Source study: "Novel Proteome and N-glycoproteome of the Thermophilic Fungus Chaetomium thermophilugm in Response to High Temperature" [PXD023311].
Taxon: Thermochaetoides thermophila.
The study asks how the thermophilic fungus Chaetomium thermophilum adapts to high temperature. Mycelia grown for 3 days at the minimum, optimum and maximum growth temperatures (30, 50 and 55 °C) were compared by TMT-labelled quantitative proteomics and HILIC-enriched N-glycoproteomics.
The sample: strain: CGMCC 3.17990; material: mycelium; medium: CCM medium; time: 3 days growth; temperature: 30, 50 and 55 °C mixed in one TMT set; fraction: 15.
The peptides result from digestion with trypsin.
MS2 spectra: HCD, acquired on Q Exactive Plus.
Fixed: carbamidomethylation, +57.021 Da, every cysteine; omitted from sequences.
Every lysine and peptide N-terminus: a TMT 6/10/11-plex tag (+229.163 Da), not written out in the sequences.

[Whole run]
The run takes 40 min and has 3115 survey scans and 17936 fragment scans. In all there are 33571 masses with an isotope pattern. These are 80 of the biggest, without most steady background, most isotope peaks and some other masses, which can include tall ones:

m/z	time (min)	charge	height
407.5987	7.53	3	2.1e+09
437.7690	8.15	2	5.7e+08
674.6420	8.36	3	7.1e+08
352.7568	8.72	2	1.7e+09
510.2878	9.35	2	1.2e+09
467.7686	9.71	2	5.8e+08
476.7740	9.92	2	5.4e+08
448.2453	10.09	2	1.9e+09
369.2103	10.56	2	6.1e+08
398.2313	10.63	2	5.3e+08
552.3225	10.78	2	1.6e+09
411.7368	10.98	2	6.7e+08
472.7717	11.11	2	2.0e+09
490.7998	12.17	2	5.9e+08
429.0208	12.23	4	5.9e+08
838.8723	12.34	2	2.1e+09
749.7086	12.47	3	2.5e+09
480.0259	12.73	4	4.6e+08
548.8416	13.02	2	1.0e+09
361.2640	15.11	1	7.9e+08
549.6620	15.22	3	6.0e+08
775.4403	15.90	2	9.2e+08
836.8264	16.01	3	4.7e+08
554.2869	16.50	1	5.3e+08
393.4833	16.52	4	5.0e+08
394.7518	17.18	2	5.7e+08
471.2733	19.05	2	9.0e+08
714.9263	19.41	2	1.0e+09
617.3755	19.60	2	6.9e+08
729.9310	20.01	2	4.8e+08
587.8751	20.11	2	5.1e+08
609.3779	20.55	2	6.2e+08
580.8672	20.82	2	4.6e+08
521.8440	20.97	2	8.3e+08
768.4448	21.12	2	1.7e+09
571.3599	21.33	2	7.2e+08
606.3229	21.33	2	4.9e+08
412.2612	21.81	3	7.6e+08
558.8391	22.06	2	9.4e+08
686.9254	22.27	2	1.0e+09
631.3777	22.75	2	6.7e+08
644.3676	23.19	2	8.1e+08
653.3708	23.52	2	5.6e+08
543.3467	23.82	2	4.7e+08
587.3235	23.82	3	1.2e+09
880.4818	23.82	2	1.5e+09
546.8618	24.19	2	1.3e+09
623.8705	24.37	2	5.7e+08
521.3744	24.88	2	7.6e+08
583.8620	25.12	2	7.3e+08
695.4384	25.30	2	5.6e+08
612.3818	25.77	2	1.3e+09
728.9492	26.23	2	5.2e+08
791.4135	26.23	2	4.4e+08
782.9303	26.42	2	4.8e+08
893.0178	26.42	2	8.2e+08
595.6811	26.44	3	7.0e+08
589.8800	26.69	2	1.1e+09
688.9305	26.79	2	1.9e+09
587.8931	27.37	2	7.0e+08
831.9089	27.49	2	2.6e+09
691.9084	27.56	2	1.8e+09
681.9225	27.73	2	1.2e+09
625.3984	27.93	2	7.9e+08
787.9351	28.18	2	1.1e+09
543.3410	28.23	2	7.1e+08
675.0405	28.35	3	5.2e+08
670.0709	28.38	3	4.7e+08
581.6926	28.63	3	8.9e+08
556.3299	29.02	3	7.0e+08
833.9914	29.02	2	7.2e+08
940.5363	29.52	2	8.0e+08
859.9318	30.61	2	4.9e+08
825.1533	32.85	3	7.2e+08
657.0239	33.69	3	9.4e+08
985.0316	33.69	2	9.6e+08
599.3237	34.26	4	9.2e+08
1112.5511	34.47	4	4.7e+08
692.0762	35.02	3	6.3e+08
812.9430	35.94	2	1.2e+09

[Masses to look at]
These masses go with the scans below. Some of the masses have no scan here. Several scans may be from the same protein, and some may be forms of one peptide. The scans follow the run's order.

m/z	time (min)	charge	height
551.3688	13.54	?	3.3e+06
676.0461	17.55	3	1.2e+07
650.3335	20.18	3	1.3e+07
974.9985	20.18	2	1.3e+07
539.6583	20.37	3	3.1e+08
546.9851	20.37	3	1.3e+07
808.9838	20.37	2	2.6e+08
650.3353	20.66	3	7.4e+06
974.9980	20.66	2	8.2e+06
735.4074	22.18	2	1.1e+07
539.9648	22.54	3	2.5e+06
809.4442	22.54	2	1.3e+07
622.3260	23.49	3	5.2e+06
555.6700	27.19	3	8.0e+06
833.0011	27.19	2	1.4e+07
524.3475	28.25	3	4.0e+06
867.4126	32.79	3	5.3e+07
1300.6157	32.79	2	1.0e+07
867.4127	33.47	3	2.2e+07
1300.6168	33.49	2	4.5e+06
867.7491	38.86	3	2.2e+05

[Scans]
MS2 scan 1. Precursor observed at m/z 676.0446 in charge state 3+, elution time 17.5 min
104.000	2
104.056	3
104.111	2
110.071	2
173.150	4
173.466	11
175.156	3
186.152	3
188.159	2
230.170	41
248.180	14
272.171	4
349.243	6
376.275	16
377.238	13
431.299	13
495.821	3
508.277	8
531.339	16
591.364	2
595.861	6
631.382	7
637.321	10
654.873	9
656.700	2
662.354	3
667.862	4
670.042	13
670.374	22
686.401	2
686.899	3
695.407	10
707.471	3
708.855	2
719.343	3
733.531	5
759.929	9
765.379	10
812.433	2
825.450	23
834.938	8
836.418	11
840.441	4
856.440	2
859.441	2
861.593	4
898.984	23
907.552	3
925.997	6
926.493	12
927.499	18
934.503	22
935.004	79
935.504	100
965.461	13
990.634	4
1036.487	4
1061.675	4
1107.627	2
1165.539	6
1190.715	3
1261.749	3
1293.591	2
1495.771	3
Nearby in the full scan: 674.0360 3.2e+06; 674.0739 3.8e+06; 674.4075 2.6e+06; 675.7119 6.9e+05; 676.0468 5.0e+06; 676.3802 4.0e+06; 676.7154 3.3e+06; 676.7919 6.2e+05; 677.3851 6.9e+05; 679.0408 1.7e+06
Interpreted peaks: 230.170: tag ion | 825.450: y10 2+ | 670.374: precursor-NH3 3+ | 531.339: y5 2+ | 376.275: y1 | 431.299: y3 2+ | 377.238: b1 | 965.461: b6 | 670.042: precursor-H2O 3+ | 836.418: b5 | 695.407: y8 2+ | 637.321: b3 | 765.379: b4 | 759.929: y9 2+ | 508.277: b2 | 631.382: y7 2+ | 1165.539: b8 | 595.861: y6 2+ | 349.243: a1 | 733.531: y2 | 1061.675: y5 | 1036.487: b7 | 861.593: y3 | 990.634: y4 | 495.821: y4 2+ | 686.899: y8-NH3 2+ | 1190.715: y6 | 1261.749: y7 | 686.401: y8-H2O 2+ | 1293.591: b9
Call: FMEQAEAEQKK
Confidence in the match: 99%

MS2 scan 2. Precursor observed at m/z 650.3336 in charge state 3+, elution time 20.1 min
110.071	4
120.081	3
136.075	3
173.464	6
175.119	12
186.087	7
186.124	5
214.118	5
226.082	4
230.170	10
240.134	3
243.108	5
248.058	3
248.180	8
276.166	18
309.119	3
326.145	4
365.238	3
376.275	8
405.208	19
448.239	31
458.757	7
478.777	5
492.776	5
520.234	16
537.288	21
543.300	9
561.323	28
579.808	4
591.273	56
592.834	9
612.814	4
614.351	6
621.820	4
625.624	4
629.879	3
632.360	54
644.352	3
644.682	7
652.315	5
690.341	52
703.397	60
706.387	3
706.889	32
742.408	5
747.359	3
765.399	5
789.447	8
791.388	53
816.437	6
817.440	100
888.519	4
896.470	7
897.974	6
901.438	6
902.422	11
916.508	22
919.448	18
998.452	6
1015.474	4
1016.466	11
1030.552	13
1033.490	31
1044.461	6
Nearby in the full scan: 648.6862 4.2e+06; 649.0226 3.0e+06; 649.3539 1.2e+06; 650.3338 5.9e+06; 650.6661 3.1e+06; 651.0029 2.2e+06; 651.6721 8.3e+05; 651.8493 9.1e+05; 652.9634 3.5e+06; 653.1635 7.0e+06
Interpreted peaks: 817.440: b5 | 703.397: b4 | 591.273: y5 | 632.360: b3 | 791.388: y7 | 690.341: y6 | 1033.490: y9 | 448.239: b1 | 561.323: b2 | 916.508: b6 | 405.208: y3 | 276.166: y2 | 919.448: y8 | 520.234: y4 | 1030.552: b7 | 175.119: y1 | 1016.466: y9-NH3 | 902.422: y8-NH3 | 230.170: tag ion | 789.447: a5 | 186.087: internal-AN | 614.351: b3-H2O | 901.438: y8-H2O | 214.118: internal-NV | 186.124: internal-NV-CO | 243.108: internal-NQ | 1015.474: y9-H2O | 888.519: a6
Call: W(diox)LAANVNQTVADETR
Confidence in the match: 90%

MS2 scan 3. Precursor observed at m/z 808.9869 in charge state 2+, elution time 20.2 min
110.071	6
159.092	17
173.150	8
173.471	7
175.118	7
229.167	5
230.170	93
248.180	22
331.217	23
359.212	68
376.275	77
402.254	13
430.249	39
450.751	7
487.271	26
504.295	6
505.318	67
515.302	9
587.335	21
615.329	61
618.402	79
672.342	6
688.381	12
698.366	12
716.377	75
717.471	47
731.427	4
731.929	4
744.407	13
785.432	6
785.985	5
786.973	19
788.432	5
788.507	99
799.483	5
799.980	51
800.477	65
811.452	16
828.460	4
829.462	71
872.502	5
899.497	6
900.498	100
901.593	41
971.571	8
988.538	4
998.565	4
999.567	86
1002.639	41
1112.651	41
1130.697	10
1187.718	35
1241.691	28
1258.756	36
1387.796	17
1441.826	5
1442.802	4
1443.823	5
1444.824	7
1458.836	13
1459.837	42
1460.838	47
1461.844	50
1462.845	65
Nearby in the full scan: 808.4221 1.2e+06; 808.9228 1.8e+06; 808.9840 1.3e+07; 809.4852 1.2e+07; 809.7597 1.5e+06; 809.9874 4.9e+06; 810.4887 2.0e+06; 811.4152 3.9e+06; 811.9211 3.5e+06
Interpreted peaks: 900.498: b7 | 788.507: y5 | 230.170: tag ion | 999.567: b8 | 618.402: y3 | 376.275: y1 | 716.377: b5 | 829.462: b6 | 359.212: b1 | 505.318: y2 | 800.477: precursor-NH3 2+ | 615.329: b4 | 799.980: precursor-H2O 2+ | 717.471: y4 | 1002.639: y7 | 1112.651: b9 | 901.593: y6 | 430.249: b2 | 1258.756: y10 | 1187.718: y9 | 1241.691: b10 | 487.271: b3 | 331.217: a1 | 587.335: a4 | 811.452: b6-H2O | 402.254: a2 | 688.381: a5 | 698.366: b5-H2O | 1130.697: y8 | 971.571: a8 | 872.502: a7
Call: EAGQTIAVIEK
Confidence in the match: 99%

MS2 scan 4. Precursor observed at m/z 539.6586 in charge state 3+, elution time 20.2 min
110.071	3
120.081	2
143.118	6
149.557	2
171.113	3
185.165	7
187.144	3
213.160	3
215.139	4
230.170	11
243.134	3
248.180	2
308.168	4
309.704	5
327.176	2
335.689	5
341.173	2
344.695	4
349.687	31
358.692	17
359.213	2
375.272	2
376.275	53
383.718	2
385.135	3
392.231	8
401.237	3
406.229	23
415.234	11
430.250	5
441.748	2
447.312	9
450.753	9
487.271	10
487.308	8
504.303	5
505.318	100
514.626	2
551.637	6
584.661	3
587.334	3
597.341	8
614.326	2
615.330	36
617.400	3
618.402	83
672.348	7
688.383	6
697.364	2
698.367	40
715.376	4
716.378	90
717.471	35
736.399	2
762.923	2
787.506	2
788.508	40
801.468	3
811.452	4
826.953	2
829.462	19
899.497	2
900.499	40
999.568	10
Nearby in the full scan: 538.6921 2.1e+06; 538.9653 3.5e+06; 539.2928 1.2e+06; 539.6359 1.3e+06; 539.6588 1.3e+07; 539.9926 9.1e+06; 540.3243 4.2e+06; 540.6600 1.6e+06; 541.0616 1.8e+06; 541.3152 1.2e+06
The same neutral mass as scan 3, at another charge and at about the same time. Shared peaks include that scan's b6, b7, b8, y1, y2, y3, y4 and y5.
Interpreted peaks: 505.318: y2 | 716.378: b5 | 618.402: y3 | 376.275: y1 | 788.508: y5 | 698.367: b5-H2O | 900.499: b7 | 615.330: b4 | 717.471: y4 | 829.462: b6 | 230.170: tag ion | 999.568: b8 | 487.271: b3 | 487.308: y2-H2O | 185.165: internal-VI-CO | 688.383: a5 | 143.118: internal-AV-CO | 430.250: b2 | 309.704: y3 2+ | 215.139: internal-TI | 811.452: b6-H2O | 801.468: a6 | 171.113: internal-AV | 587.334: a4 | 187.144: internal-TI-CO | 243.134: internal-IE | 213.160: internal-VI | 359.213: b1
Call: EAGQTIAVIEK
Confidence in the match: 99%

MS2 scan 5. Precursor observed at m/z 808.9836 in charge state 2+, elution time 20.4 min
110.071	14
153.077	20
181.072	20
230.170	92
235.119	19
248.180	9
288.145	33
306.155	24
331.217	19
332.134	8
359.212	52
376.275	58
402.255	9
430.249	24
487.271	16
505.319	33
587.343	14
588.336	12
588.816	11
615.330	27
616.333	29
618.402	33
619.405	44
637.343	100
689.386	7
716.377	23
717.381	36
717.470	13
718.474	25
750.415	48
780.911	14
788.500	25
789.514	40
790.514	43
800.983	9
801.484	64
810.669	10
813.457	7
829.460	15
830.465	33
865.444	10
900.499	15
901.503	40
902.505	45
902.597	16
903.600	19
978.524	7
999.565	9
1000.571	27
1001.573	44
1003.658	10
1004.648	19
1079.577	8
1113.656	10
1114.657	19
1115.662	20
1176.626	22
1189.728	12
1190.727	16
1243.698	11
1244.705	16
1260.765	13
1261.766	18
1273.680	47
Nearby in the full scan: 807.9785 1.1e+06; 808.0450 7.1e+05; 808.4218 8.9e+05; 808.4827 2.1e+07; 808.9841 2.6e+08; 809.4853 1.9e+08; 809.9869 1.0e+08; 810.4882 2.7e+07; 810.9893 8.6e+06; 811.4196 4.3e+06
The same neutral mass as scan 4, at another charge and at about the same time. Recurring here: that scan's b6, b7, b8, y1, y2, y3, y4 and y5.
Interpreted peaks: 230.170: tag ion | 376.275: y1 | 359.212: b1 | 618.402: y3 | 505.319: y2 | 615.330: b4 | 788.500: y5 | 430.249: b2 | 716.377: b5 | 331.217: a1 | 487.271: b3 | 900.499: b7 | 829.460: b6 | 717.470: y4 | 402.255: a2 | 999.565: b8
Call: EAGQTIAVIEK
Confidence in the match: 99%

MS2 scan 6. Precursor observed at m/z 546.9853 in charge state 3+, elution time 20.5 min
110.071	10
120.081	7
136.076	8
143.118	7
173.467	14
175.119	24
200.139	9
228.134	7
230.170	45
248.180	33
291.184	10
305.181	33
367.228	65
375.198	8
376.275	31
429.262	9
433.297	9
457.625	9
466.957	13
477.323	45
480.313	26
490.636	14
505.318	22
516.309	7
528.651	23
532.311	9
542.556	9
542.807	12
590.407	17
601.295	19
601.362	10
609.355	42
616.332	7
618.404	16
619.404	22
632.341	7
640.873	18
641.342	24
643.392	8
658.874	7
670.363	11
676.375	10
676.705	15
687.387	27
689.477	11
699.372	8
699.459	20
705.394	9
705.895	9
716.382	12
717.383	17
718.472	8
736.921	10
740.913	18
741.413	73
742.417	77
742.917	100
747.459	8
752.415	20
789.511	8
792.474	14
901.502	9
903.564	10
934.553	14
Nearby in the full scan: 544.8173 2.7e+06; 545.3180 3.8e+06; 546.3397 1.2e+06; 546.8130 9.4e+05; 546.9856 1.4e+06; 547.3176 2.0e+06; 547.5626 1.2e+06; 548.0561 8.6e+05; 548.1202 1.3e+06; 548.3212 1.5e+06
Interpreted peaks: no assignments
Call: no reliable match

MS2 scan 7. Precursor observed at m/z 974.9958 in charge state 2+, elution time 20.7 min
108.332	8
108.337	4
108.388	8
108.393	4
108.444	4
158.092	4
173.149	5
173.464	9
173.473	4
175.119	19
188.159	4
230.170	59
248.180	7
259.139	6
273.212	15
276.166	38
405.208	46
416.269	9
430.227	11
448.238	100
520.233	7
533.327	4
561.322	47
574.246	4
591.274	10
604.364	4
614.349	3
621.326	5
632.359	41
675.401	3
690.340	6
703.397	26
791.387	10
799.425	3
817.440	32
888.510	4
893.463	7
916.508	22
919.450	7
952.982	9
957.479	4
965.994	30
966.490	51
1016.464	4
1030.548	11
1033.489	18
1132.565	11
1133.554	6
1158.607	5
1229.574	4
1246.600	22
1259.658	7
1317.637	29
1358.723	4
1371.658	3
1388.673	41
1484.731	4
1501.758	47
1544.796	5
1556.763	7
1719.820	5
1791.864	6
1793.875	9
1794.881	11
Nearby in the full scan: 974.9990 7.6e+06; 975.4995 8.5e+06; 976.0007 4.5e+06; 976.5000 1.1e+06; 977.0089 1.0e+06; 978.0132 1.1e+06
The same neutral mass as scan 2, in a different charge state. The peaks in common include that scan's y2, y3, y4, y5, y6, y7, y8 and y9.
Interpreted peaks: 448.238: b1 | 230.170: tag ion | 966.490: precursor-NH3 2+ | 561.322: b2 | 1501.758: y14 | 405.208: y3 | 1388.673: y13 | 632.359: b3 | 276.166: y2 | 817.440: b5 | 965.994: precursor-H2O 2+ | 1317.637: y12 | 703.397: b4 | 1246.600: y11 | 916.508: b6 | 175.119: y1 | 1033.489: y9 | 1132.565: y10 | 1030.548: b7 | 791.387: y7 | 591.274: y5 | 520.233: y4 | 919.450: y8 | 1259.658: b9 | 259.139: y2-NH3 | 690.340: y6 | 1544.796: b12 | 1158.607: b8 | 533.327: a2 | 888.510: a6 | 1358.723: b10 | 1484.731: y14-NH3 | 158.092: y1-NH3 | 1016.464: y9-NH3 | 1229.574: y11-NH3 | 604.364: a3 | 574.246: y5-NH3 | 614.349: b3-H2O | 1371.658: y13-NH3 | 675.401: a4 | 799.425: b5-H2O
Call: W(diox)LAANVNQTVADETR
Confidence in the match: 90%

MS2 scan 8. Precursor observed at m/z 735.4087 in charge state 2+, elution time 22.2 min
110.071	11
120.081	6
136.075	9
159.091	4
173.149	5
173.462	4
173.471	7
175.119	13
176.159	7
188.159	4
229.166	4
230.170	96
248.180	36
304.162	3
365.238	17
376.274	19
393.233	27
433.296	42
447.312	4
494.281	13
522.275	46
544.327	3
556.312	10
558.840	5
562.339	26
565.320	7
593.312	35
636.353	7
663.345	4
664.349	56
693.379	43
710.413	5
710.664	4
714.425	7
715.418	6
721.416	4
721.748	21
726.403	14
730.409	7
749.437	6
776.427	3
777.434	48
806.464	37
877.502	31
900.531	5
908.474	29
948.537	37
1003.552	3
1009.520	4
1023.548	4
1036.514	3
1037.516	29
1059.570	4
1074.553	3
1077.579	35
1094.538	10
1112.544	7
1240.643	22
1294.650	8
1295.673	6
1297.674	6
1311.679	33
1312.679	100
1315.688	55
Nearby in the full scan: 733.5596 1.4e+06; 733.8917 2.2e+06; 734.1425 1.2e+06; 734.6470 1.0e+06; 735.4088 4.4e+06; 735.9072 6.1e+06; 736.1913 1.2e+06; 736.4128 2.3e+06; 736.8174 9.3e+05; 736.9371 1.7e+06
Interpreted peaks: 230.170: tag ion | 664.349: b4 | 777.434: b5 | 522.275: b2 | 693.379: y4 | 433.296: y2 | 948.537: y7 | 806.464: y5 | 593.312: b3 | 1077.579: y8 | 877.502: y6 | 908.474: b6 | 1037.516: b7 | 393.233: b1 | 562.339: y3 | 376.274: y1 | 365.238: a1 | 726.403: precursor-H2O 2+ | 494.281: a2 | 1094.538: b8 | 136.075: Imm-Y | 565.320: a3 | 636.353: a4 | 749.437: a5 | 1059.570: y8-H2O | 1009.520: a7 | 544.327: y3-H2O
Call: YEAALMEGK
Confidence in the match: 99%

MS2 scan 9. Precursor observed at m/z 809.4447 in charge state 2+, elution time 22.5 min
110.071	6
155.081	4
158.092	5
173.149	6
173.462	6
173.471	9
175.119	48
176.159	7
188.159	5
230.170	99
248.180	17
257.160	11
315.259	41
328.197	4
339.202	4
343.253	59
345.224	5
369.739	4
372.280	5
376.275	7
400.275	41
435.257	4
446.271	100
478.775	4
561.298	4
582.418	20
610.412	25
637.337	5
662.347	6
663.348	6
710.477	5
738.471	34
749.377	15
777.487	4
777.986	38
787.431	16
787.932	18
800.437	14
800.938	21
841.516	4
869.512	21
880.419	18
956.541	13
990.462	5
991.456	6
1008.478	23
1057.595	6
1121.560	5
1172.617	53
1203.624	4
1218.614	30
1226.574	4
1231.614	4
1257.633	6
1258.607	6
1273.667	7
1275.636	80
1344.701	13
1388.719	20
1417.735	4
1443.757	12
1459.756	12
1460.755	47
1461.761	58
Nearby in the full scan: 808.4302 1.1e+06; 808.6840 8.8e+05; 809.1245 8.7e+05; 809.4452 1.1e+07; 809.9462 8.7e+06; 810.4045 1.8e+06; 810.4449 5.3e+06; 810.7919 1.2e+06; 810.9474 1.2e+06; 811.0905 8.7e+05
Interpreted peaks: 446.271: y4 | 230.170: tag ion | 1275.636: y12 | 343.253: b1 | 1172.617: b9 | 175.119: y1 | 315.259: a1 | 400.275: b2 | 738.471: b5 | 1218.614: y11 | 610.412: b4 | 1008.478: y9 | 869.512: b6 | 800.938: precursor-NH3 2+ | 582.418: a4 | 880.419: y8 | 749.377: y7 | 800.437: precursor-H2O 2+ | 1344.701: b11 | 956.541: b7 | 1443.757: b12 | 257.160: y2-NH3 | 1273.667: b10 | 1258.607: y12-NH3 | 662.347: y6 | 991.456: y9-NH3 | 1257.633: y12-H2O | 1057.595: b8 | 710.477: a5 | 158.092: y1-NH3 | 1121.560: y10 | 990.462: y9-H2O | 372.280: a2 | 345.224: y3 | 561.298: y5 | 841.516: a6 | 328.197: y3-NH3 | 339.202: internal-PIQ | 155.081: internal-GP
Call: LGPIQMSTDTAVR
Confidence in the match: 99%

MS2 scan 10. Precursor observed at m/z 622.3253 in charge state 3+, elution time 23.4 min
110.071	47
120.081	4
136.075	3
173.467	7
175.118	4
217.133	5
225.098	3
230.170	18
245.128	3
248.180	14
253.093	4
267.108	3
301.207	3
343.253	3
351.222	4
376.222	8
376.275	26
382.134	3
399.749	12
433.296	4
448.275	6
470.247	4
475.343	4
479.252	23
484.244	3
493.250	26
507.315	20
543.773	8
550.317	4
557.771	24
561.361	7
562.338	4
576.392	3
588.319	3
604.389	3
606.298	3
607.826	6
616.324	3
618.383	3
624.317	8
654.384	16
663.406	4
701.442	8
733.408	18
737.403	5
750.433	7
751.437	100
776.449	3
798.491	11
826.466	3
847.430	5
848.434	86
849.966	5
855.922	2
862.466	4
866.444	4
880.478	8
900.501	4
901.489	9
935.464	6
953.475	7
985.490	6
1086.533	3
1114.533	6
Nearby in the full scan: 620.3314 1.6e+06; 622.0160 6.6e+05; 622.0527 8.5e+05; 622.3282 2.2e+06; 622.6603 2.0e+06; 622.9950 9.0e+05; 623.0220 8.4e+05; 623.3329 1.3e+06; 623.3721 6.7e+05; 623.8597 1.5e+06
Interpreted peaks: 751.437: y4 | 848.434: b6 | 110.071: Imm-H | 376.275: y1 | 493.250: b7 2+ | 557.771: b8 2+ | 507.315: y2 | 230.170: tag ion | 733.408: b5 | 654.384: y3 | 880.478: y5 | 376.222: y4 2+ | 561.361: b3 | 985.490: b7 | 448.275: b2 | 1114.533: b8 | 217.133: internal-PF-CO | 862.466: y5-H2O | 120.081: Imm-F | 253.093: internal-DH | 606.298: b9 2+ | 1086.533: a8 | 484.244: b7-H2O 2+ | 267.108: internal-HE | 301.207: b1 | 616.324: precursor-H2O 3+ | 225.098: internal-DH-CO | 245.128: internal-PF | 618.383: b4 | 382.134: internal-DHE
Call: AFIGDDHEPFMK
Confidence in the match: 99%

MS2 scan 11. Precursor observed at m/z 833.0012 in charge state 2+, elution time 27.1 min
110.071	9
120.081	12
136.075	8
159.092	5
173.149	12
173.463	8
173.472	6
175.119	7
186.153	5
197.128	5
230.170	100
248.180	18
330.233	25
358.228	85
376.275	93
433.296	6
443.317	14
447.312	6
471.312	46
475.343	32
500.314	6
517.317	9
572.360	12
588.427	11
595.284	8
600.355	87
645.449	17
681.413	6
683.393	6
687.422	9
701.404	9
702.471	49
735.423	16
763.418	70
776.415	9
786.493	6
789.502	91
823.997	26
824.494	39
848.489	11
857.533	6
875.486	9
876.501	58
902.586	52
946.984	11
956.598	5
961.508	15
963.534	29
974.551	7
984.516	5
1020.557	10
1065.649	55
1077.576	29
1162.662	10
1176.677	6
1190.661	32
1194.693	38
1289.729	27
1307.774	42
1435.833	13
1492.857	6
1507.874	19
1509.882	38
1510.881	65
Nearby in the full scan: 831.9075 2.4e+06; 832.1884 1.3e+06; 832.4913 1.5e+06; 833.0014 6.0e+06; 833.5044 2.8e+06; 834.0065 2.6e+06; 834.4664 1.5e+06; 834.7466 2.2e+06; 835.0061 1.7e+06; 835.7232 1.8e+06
Interpreted peaks: 230.170: tag ion | 376.275: y1 | 789.502: y6 | 600.355: b3 | 358.228: b1 | 763.418: b4 | 876.501: b5 | 1065.649: y8 | 902.586: y7 | 702.471: y5 | 471.312: b2 | 1307.774: y10 | 824.494: precursor-NH3 2+ | 1194.693: y9 | 475.343: y2 | 1190.661: b9 | 963.534: b6 | 1077.576: b8 | 1289.729: b10 | 823.997: precursor-H2O 2+ | 330.233: a1 | 645.449: y4 | 735.423: a4 | 443.317: a2 | 572.360: a3 | 588.427: y3 | 1020.557: b7 | 1162.662: a9 | 136.075: Imm-Y | 1176.677: y9-H2O
Call: QLEYLSGGLVK
Confidence in the match: 99%

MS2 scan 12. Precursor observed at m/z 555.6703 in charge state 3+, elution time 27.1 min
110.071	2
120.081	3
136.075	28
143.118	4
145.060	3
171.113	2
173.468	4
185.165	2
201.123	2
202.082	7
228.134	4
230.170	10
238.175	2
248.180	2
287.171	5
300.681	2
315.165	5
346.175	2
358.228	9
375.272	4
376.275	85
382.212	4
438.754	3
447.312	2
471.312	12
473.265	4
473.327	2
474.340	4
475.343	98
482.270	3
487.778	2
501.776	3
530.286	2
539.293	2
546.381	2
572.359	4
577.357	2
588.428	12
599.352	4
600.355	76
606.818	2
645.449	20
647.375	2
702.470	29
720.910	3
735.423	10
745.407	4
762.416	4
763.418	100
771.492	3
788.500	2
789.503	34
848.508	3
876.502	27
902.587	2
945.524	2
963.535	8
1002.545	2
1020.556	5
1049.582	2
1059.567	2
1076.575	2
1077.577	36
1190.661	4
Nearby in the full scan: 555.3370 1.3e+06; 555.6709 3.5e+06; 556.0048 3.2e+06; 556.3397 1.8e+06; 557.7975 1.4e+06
The same neutral mass as scan 11, in a different charge state and at about the same time. Recurring here: that scan's b9, y1, y2, y3, y4, y5, y6 and y7.
Interpreted peaks: 763.418: b4 | 475.343: y2 | 376.275: y1 | 600.355: b3 | 1077.577: b8 | 789.503: y6 | 702.470: y5 | 136.075: Imm-Y | 876.502: b5 | 645.449: y4 | 471.312: b2 | 588.428: y3 | 230.170: tag ion | 735.423: a4 | 358.228: b1 | 963.535: b6 | 202.082: internal-SGG | 1020.556: b7 | 315.165: internal-LSGG | 572.359: a3 | 143.118: internal-GL-CO | 745.407: b4-H2O | 228.134: internal-GGL | 1190.661: b9 | 848.508: a5 | 145.060: internal-SG | 771.492: y6-H2O | 1002.545: b7-H2O | 171.113: internal-GL | 1059.567: b8-H2O | 201.123: internal-LS | 945.524: b6-H2O | 902.587: y7 | 238.175: y2 2+ | 1049.582: a8
Call: QLEYLSGGLVK
Confidence in the match: 99%

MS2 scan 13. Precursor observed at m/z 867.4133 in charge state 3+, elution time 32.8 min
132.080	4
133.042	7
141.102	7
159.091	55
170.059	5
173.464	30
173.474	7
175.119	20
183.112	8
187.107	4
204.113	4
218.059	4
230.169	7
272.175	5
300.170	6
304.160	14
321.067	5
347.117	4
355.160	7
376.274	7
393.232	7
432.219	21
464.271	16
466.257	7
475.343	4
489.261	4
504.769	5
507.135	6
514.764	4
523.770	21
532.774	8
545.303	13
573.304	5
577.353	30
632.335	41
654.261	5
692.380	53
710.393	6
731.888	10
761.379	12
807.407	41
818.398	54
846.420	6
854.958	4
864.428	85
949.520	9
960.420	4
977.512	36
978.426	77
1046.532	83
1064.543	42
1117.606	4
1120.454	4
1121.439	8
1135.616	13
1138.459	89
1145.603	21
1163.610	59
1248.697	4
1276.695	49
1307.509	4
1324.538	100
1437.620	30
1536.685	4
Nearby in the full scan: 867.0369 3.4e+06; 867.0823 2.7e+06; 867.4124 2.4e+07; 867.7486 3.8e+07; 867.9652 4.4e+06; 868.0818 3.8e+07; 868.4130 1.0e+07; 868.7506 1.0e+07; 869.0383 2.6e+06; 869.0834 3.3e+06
Interpreted peaks: 1324.538: y10 | 1138.459: y9 | 864.428: b6 | 1046.532: b8-H2O | 978.426: y8 | 1163.610: b9 | 159.091: Imm-W | 818.398: y7 | 692.380: b4 | 1276.695: b10 | 1064.543: b8 | 632.335: y5 | 807.407: b5 | 977.512: b7 | 1437.620: y11 | 577.353: b3 | 1145.603: b9-H2O | 432.219: y3 | 175.119: y1 | 464.271: b2 | 304.160: y2 | 1135.616: a9 | 545.303: y4 | 761.379: y6 | 949.520: a7 | 1121.439: y9-NH3 | 133.042: Imm-C(cam) | 393.232: b1 | 230.169: tag ion | 300.170: internal-IW | 846.420: b6-H2O | 507.135: internal-CCGE | 654.261: y10-NH3 2+ | 272.175: internal-IW-CO | 321.067: internal-CC | 187.107: internal-SV | 347.117: internal-WC | 1536.685: y12 | 1248.697: a10 | 1120.454: y9-H2O | 1307.509: y10-NH3 | 960.420: y8-H2O | 218.059: internal-CG
Call: YAIDN(deam)GISVIWCCGESLQER
Confidence in the match: 99%

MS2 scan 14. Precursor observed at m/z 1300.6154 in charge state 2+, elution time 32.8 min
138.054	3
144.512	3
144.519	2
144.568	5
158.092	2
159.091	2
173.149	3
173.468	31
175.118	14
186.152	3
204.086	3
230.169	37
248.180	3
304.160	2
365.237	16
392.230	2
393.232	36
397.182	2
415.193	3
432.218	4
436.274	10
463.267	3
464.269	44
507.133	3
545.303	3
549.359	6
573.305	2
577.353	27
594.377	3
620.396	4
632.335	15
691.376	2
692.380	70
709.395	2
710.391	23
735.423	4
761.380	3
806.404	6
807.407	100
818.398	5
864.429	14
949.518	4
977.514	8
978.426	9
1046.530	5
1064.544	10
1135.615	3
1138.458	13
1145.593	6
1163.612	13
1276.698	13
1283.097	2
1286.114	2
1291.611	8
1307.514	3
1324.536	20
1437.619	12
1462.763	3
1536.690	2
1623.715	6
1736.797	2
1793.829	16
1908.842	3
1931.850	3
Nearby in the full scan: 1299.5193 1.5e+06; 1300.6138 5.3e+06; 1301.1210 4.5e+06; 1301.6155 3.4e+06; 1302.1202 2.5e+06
Same neutral mass as scan 13, in a different charge state and at about the same time. Shared peaks include that scan's y5, y6, y7, y8, y9, y10, y11 and y12.
Interpreted peaks: 807.407: b5 | 692.380: b4 | 464.269: b2 | 230.169: tag ion | 393.232: b1 | 577.353: b3 | 1324.536: y10 | 1793.829: y15 | 365.237: a1 | 632.335: y5 | 864.429: b6 | 175.118: y1 | 1276.698: b10 | 1138.458: y9 | 1163.612: b9 | 1437.619: y11 | 1064.544: b8 | 436.274: a2 | 978.426: y8 | 977.514: b7 | 1291.611: precursor-H2O 2+ | 1623.715: y13 | 1145.593: b9-H2O | 549.359: a3 | 818.398: y7 | 1046.530: b8-H2O | 432.218: y3 | 949.518: a7 | 545.303: y4 | 507.133: internal-CCGE | 1908.842: y16 | 1135.615: a9 | 1307.514: y10-NH3 | 415.193: y3-NH3 | 1462.763: b11 | 761.380: y6 | 304.160: y2 | 158.092: y1-NH3 | 159.091: Imm-W | 1736.797: y14 | 1536.690: y12
Call: YAIDN(deam)GISVIWCCGESLQER
Confidence in the match: 99%

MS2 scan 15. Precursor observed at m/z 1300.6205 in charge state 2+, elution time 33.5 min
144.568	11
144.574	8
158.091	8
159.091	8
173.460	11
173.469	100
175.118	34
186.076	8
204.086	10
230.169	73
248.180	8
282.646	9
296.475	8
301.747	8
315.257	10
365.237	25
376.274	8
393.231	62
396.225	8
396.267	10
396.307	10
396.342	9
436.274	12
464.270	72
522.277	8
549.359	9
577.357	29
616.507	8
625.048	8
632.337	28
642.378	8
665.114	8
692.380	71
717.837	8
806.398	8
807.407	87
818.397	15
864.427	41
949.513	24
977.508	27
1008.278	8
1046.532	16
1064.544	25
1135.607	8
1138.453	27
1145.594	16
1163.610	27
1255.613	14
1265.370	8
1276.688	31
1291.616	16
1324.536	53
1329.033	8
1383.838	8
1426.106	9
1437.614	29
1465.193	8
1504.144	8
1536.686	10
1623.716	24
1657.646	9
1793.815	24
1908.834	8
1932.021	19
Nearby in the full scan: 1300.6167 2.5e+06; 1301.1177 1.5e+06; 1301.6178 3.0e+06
The same neutral mass as scan 13, in a different charge state. Shared peaks include that scan's b10, y1, y5, y7, y9, y10, y11 and y12.
Interpreted peaks: 807.407: b5 | 230.169: tag ion | 464.270: b2 | 692.380: b4 | 393.231: b1 | 1324.536: y10 | 864.427: b6 | 175.118: y1 | 1276.688: b10 | 1437.614: y11 | 577.357: b3 | 632.337: y5 | 1138.453: y9 | 977.508: b7 | 1163.610: b9 | 365.237: a1 | 1064.544: b8 | 949.513: a7 | 1623.716: y13 | 1793.815: y15 | 1145.594: b9-H2O | 1291.616: precursor-H2O 2+ | 1046.532: b8-H2O | 818.397: y7 | 436.274: a2 | 1536.686: y12 | 549.359: a3 | 158.091: y1-NH3 | 159.091: Imm-W | 1908.834: y16
Call: YAIDN(deam)GISVIWCCGESLQER
Confidence in the match: 99%

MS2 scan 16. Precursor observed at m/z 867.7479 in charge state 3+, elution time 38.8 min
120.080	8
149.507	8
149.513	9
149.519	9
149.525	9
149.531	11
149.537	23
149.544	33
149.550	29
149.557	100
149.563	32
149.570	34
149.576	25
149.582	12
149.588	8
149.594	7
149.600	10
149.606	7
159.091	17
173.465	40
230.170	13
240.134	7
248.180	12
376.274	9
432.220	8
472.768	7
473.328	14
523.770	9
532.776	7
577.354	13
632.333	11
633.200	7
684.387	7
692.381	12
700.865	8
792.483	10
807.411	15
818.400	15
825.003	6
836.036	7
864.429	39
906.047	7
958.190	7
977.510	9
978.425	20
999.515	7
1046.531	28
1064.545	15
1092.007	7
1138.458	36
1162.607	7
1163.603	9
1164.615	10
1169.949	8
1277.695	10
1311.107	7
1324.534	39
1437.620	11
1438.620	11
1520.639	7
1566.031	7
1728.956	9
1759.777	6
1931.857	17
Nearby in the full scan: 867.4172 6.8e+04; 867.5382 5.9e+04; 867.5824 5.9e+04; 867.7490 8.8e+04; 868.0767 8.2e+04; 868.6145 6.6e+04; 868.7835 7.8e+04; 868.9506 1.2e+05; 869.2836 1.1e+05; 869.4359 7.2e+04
Interpreted peaks: 864.429: b6 | 1324.534: y10 | 1138.458: y9 | 1046.531: b8-H2O | 978.425: y8 | 159.091: Imm-W | 1064.545: b8 | 807.411: b5 | 818.400: y7 | 230.170: tag ion | 577.354: b3 | 692.381: b4 | 632.333: y5 | 1438.620: y11 13C | 1437.620: y11 | 1164.615: b9 13C | 1163.603: b9 | 977.510: b7 | 432.220: y3
Call: YAIDN(deam)GISVIWCCGESLQER as its M+1 isotope
Confidence in the match: 90%

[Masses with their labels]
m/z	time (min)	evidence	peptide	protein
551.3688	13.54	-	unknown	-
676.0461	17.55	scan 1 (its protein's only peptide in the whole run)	FMEQAEAEQKK	ATP synthase subunit K, mitochondrial (G0S7L8) (rests on one peptide)
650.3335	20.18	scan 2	W(diox)LAANVNQTVADETR	Triosephosphate isomerase (G0S613)
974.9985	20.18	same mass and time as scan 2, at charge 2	W(diox)LAANVNQTVADETR	Triosephosphate isomerase (G0S613)
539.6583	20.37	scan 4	EAGQTIAVIEK	Triosephosphate isomerase (G0S613)
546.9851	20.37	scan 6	unknown	-
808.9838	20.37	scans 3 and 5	EAGQTIAVIEK	Triosephosphate isomerase (G0S613)
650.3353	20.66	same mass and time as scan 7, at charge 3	W(diox)LAANVNQTVADETR	Triosephosphate isomerase (G0S613)
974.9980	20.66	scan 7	W(diox)LAANVNQTVADETR	Triosephosphate isomerase (G0S613)
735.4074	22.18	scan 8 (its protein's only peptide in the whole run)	YEAALMEGK	GPN-loop GTPase (G0S728) (rests on one peptide)
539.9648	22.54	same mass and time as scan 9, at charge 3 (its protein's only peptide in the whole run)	LGPIQMSTDTAVR	DUF431 domain-containing protein (G0SEC4) (rests on one peptide)
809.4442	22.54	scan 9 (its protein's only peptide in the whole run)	LGPIQMSTDTAVR	DUF431 domain-containing protein (G0SEC4) (rests on one peptide)
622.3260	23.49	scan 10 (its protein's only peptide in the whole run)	AFIGDDHEPFMK	Peptide hydrolase (G0S6A3) (rests on one peptide)
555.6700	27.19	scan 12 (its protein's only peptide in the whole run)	QLEYLSGGLVK	Isopenicillin N synthase-like Fe(2+) 2OG dioxygenase domain-containing protein (G0S3K4) (rests on one peptide)
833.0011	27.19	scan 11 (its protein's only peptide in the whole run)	QLEYLSGGLVK	Isopenicillin N synthase-like Fe(2+) 2OG dioxygenase domain-containing protein (G0S3K4) (rests on one peptide)
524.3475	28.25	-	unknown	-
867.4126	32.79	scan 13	YAIDN(deam)GISVIWCCGESLQER	Triosephosphate isomerase (G0S613)
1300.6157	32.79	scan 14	YAIDN(deam)GISVIWCCGESLQER	Triosephosphate isomerase (G0S613)
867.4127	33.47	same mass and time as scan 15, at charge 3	YAIDN(deam)GISVIWCCGESLQER	Triosephosphate isomerase (G0S613)
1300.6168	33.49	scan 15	YAIDN(deam)GISVIWCCGESLQER	Triosephosphate isomerase (G0S613)
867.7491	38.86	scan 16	YAIDN(deam)GISVIWCCGESLQER as its M+1 isotope	Triosephosphate isomerase (G0S613)

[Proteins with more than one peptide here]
- Scans 2, 3, 4, 5, 7, 13, 14, 15 and 16: 3 peptides of Triosephosphate isomerase (CTHT_0025650, G0S613, Chaetomium thermophilum). These scans cover residues 115-145 and 193-207 of its 250 residues.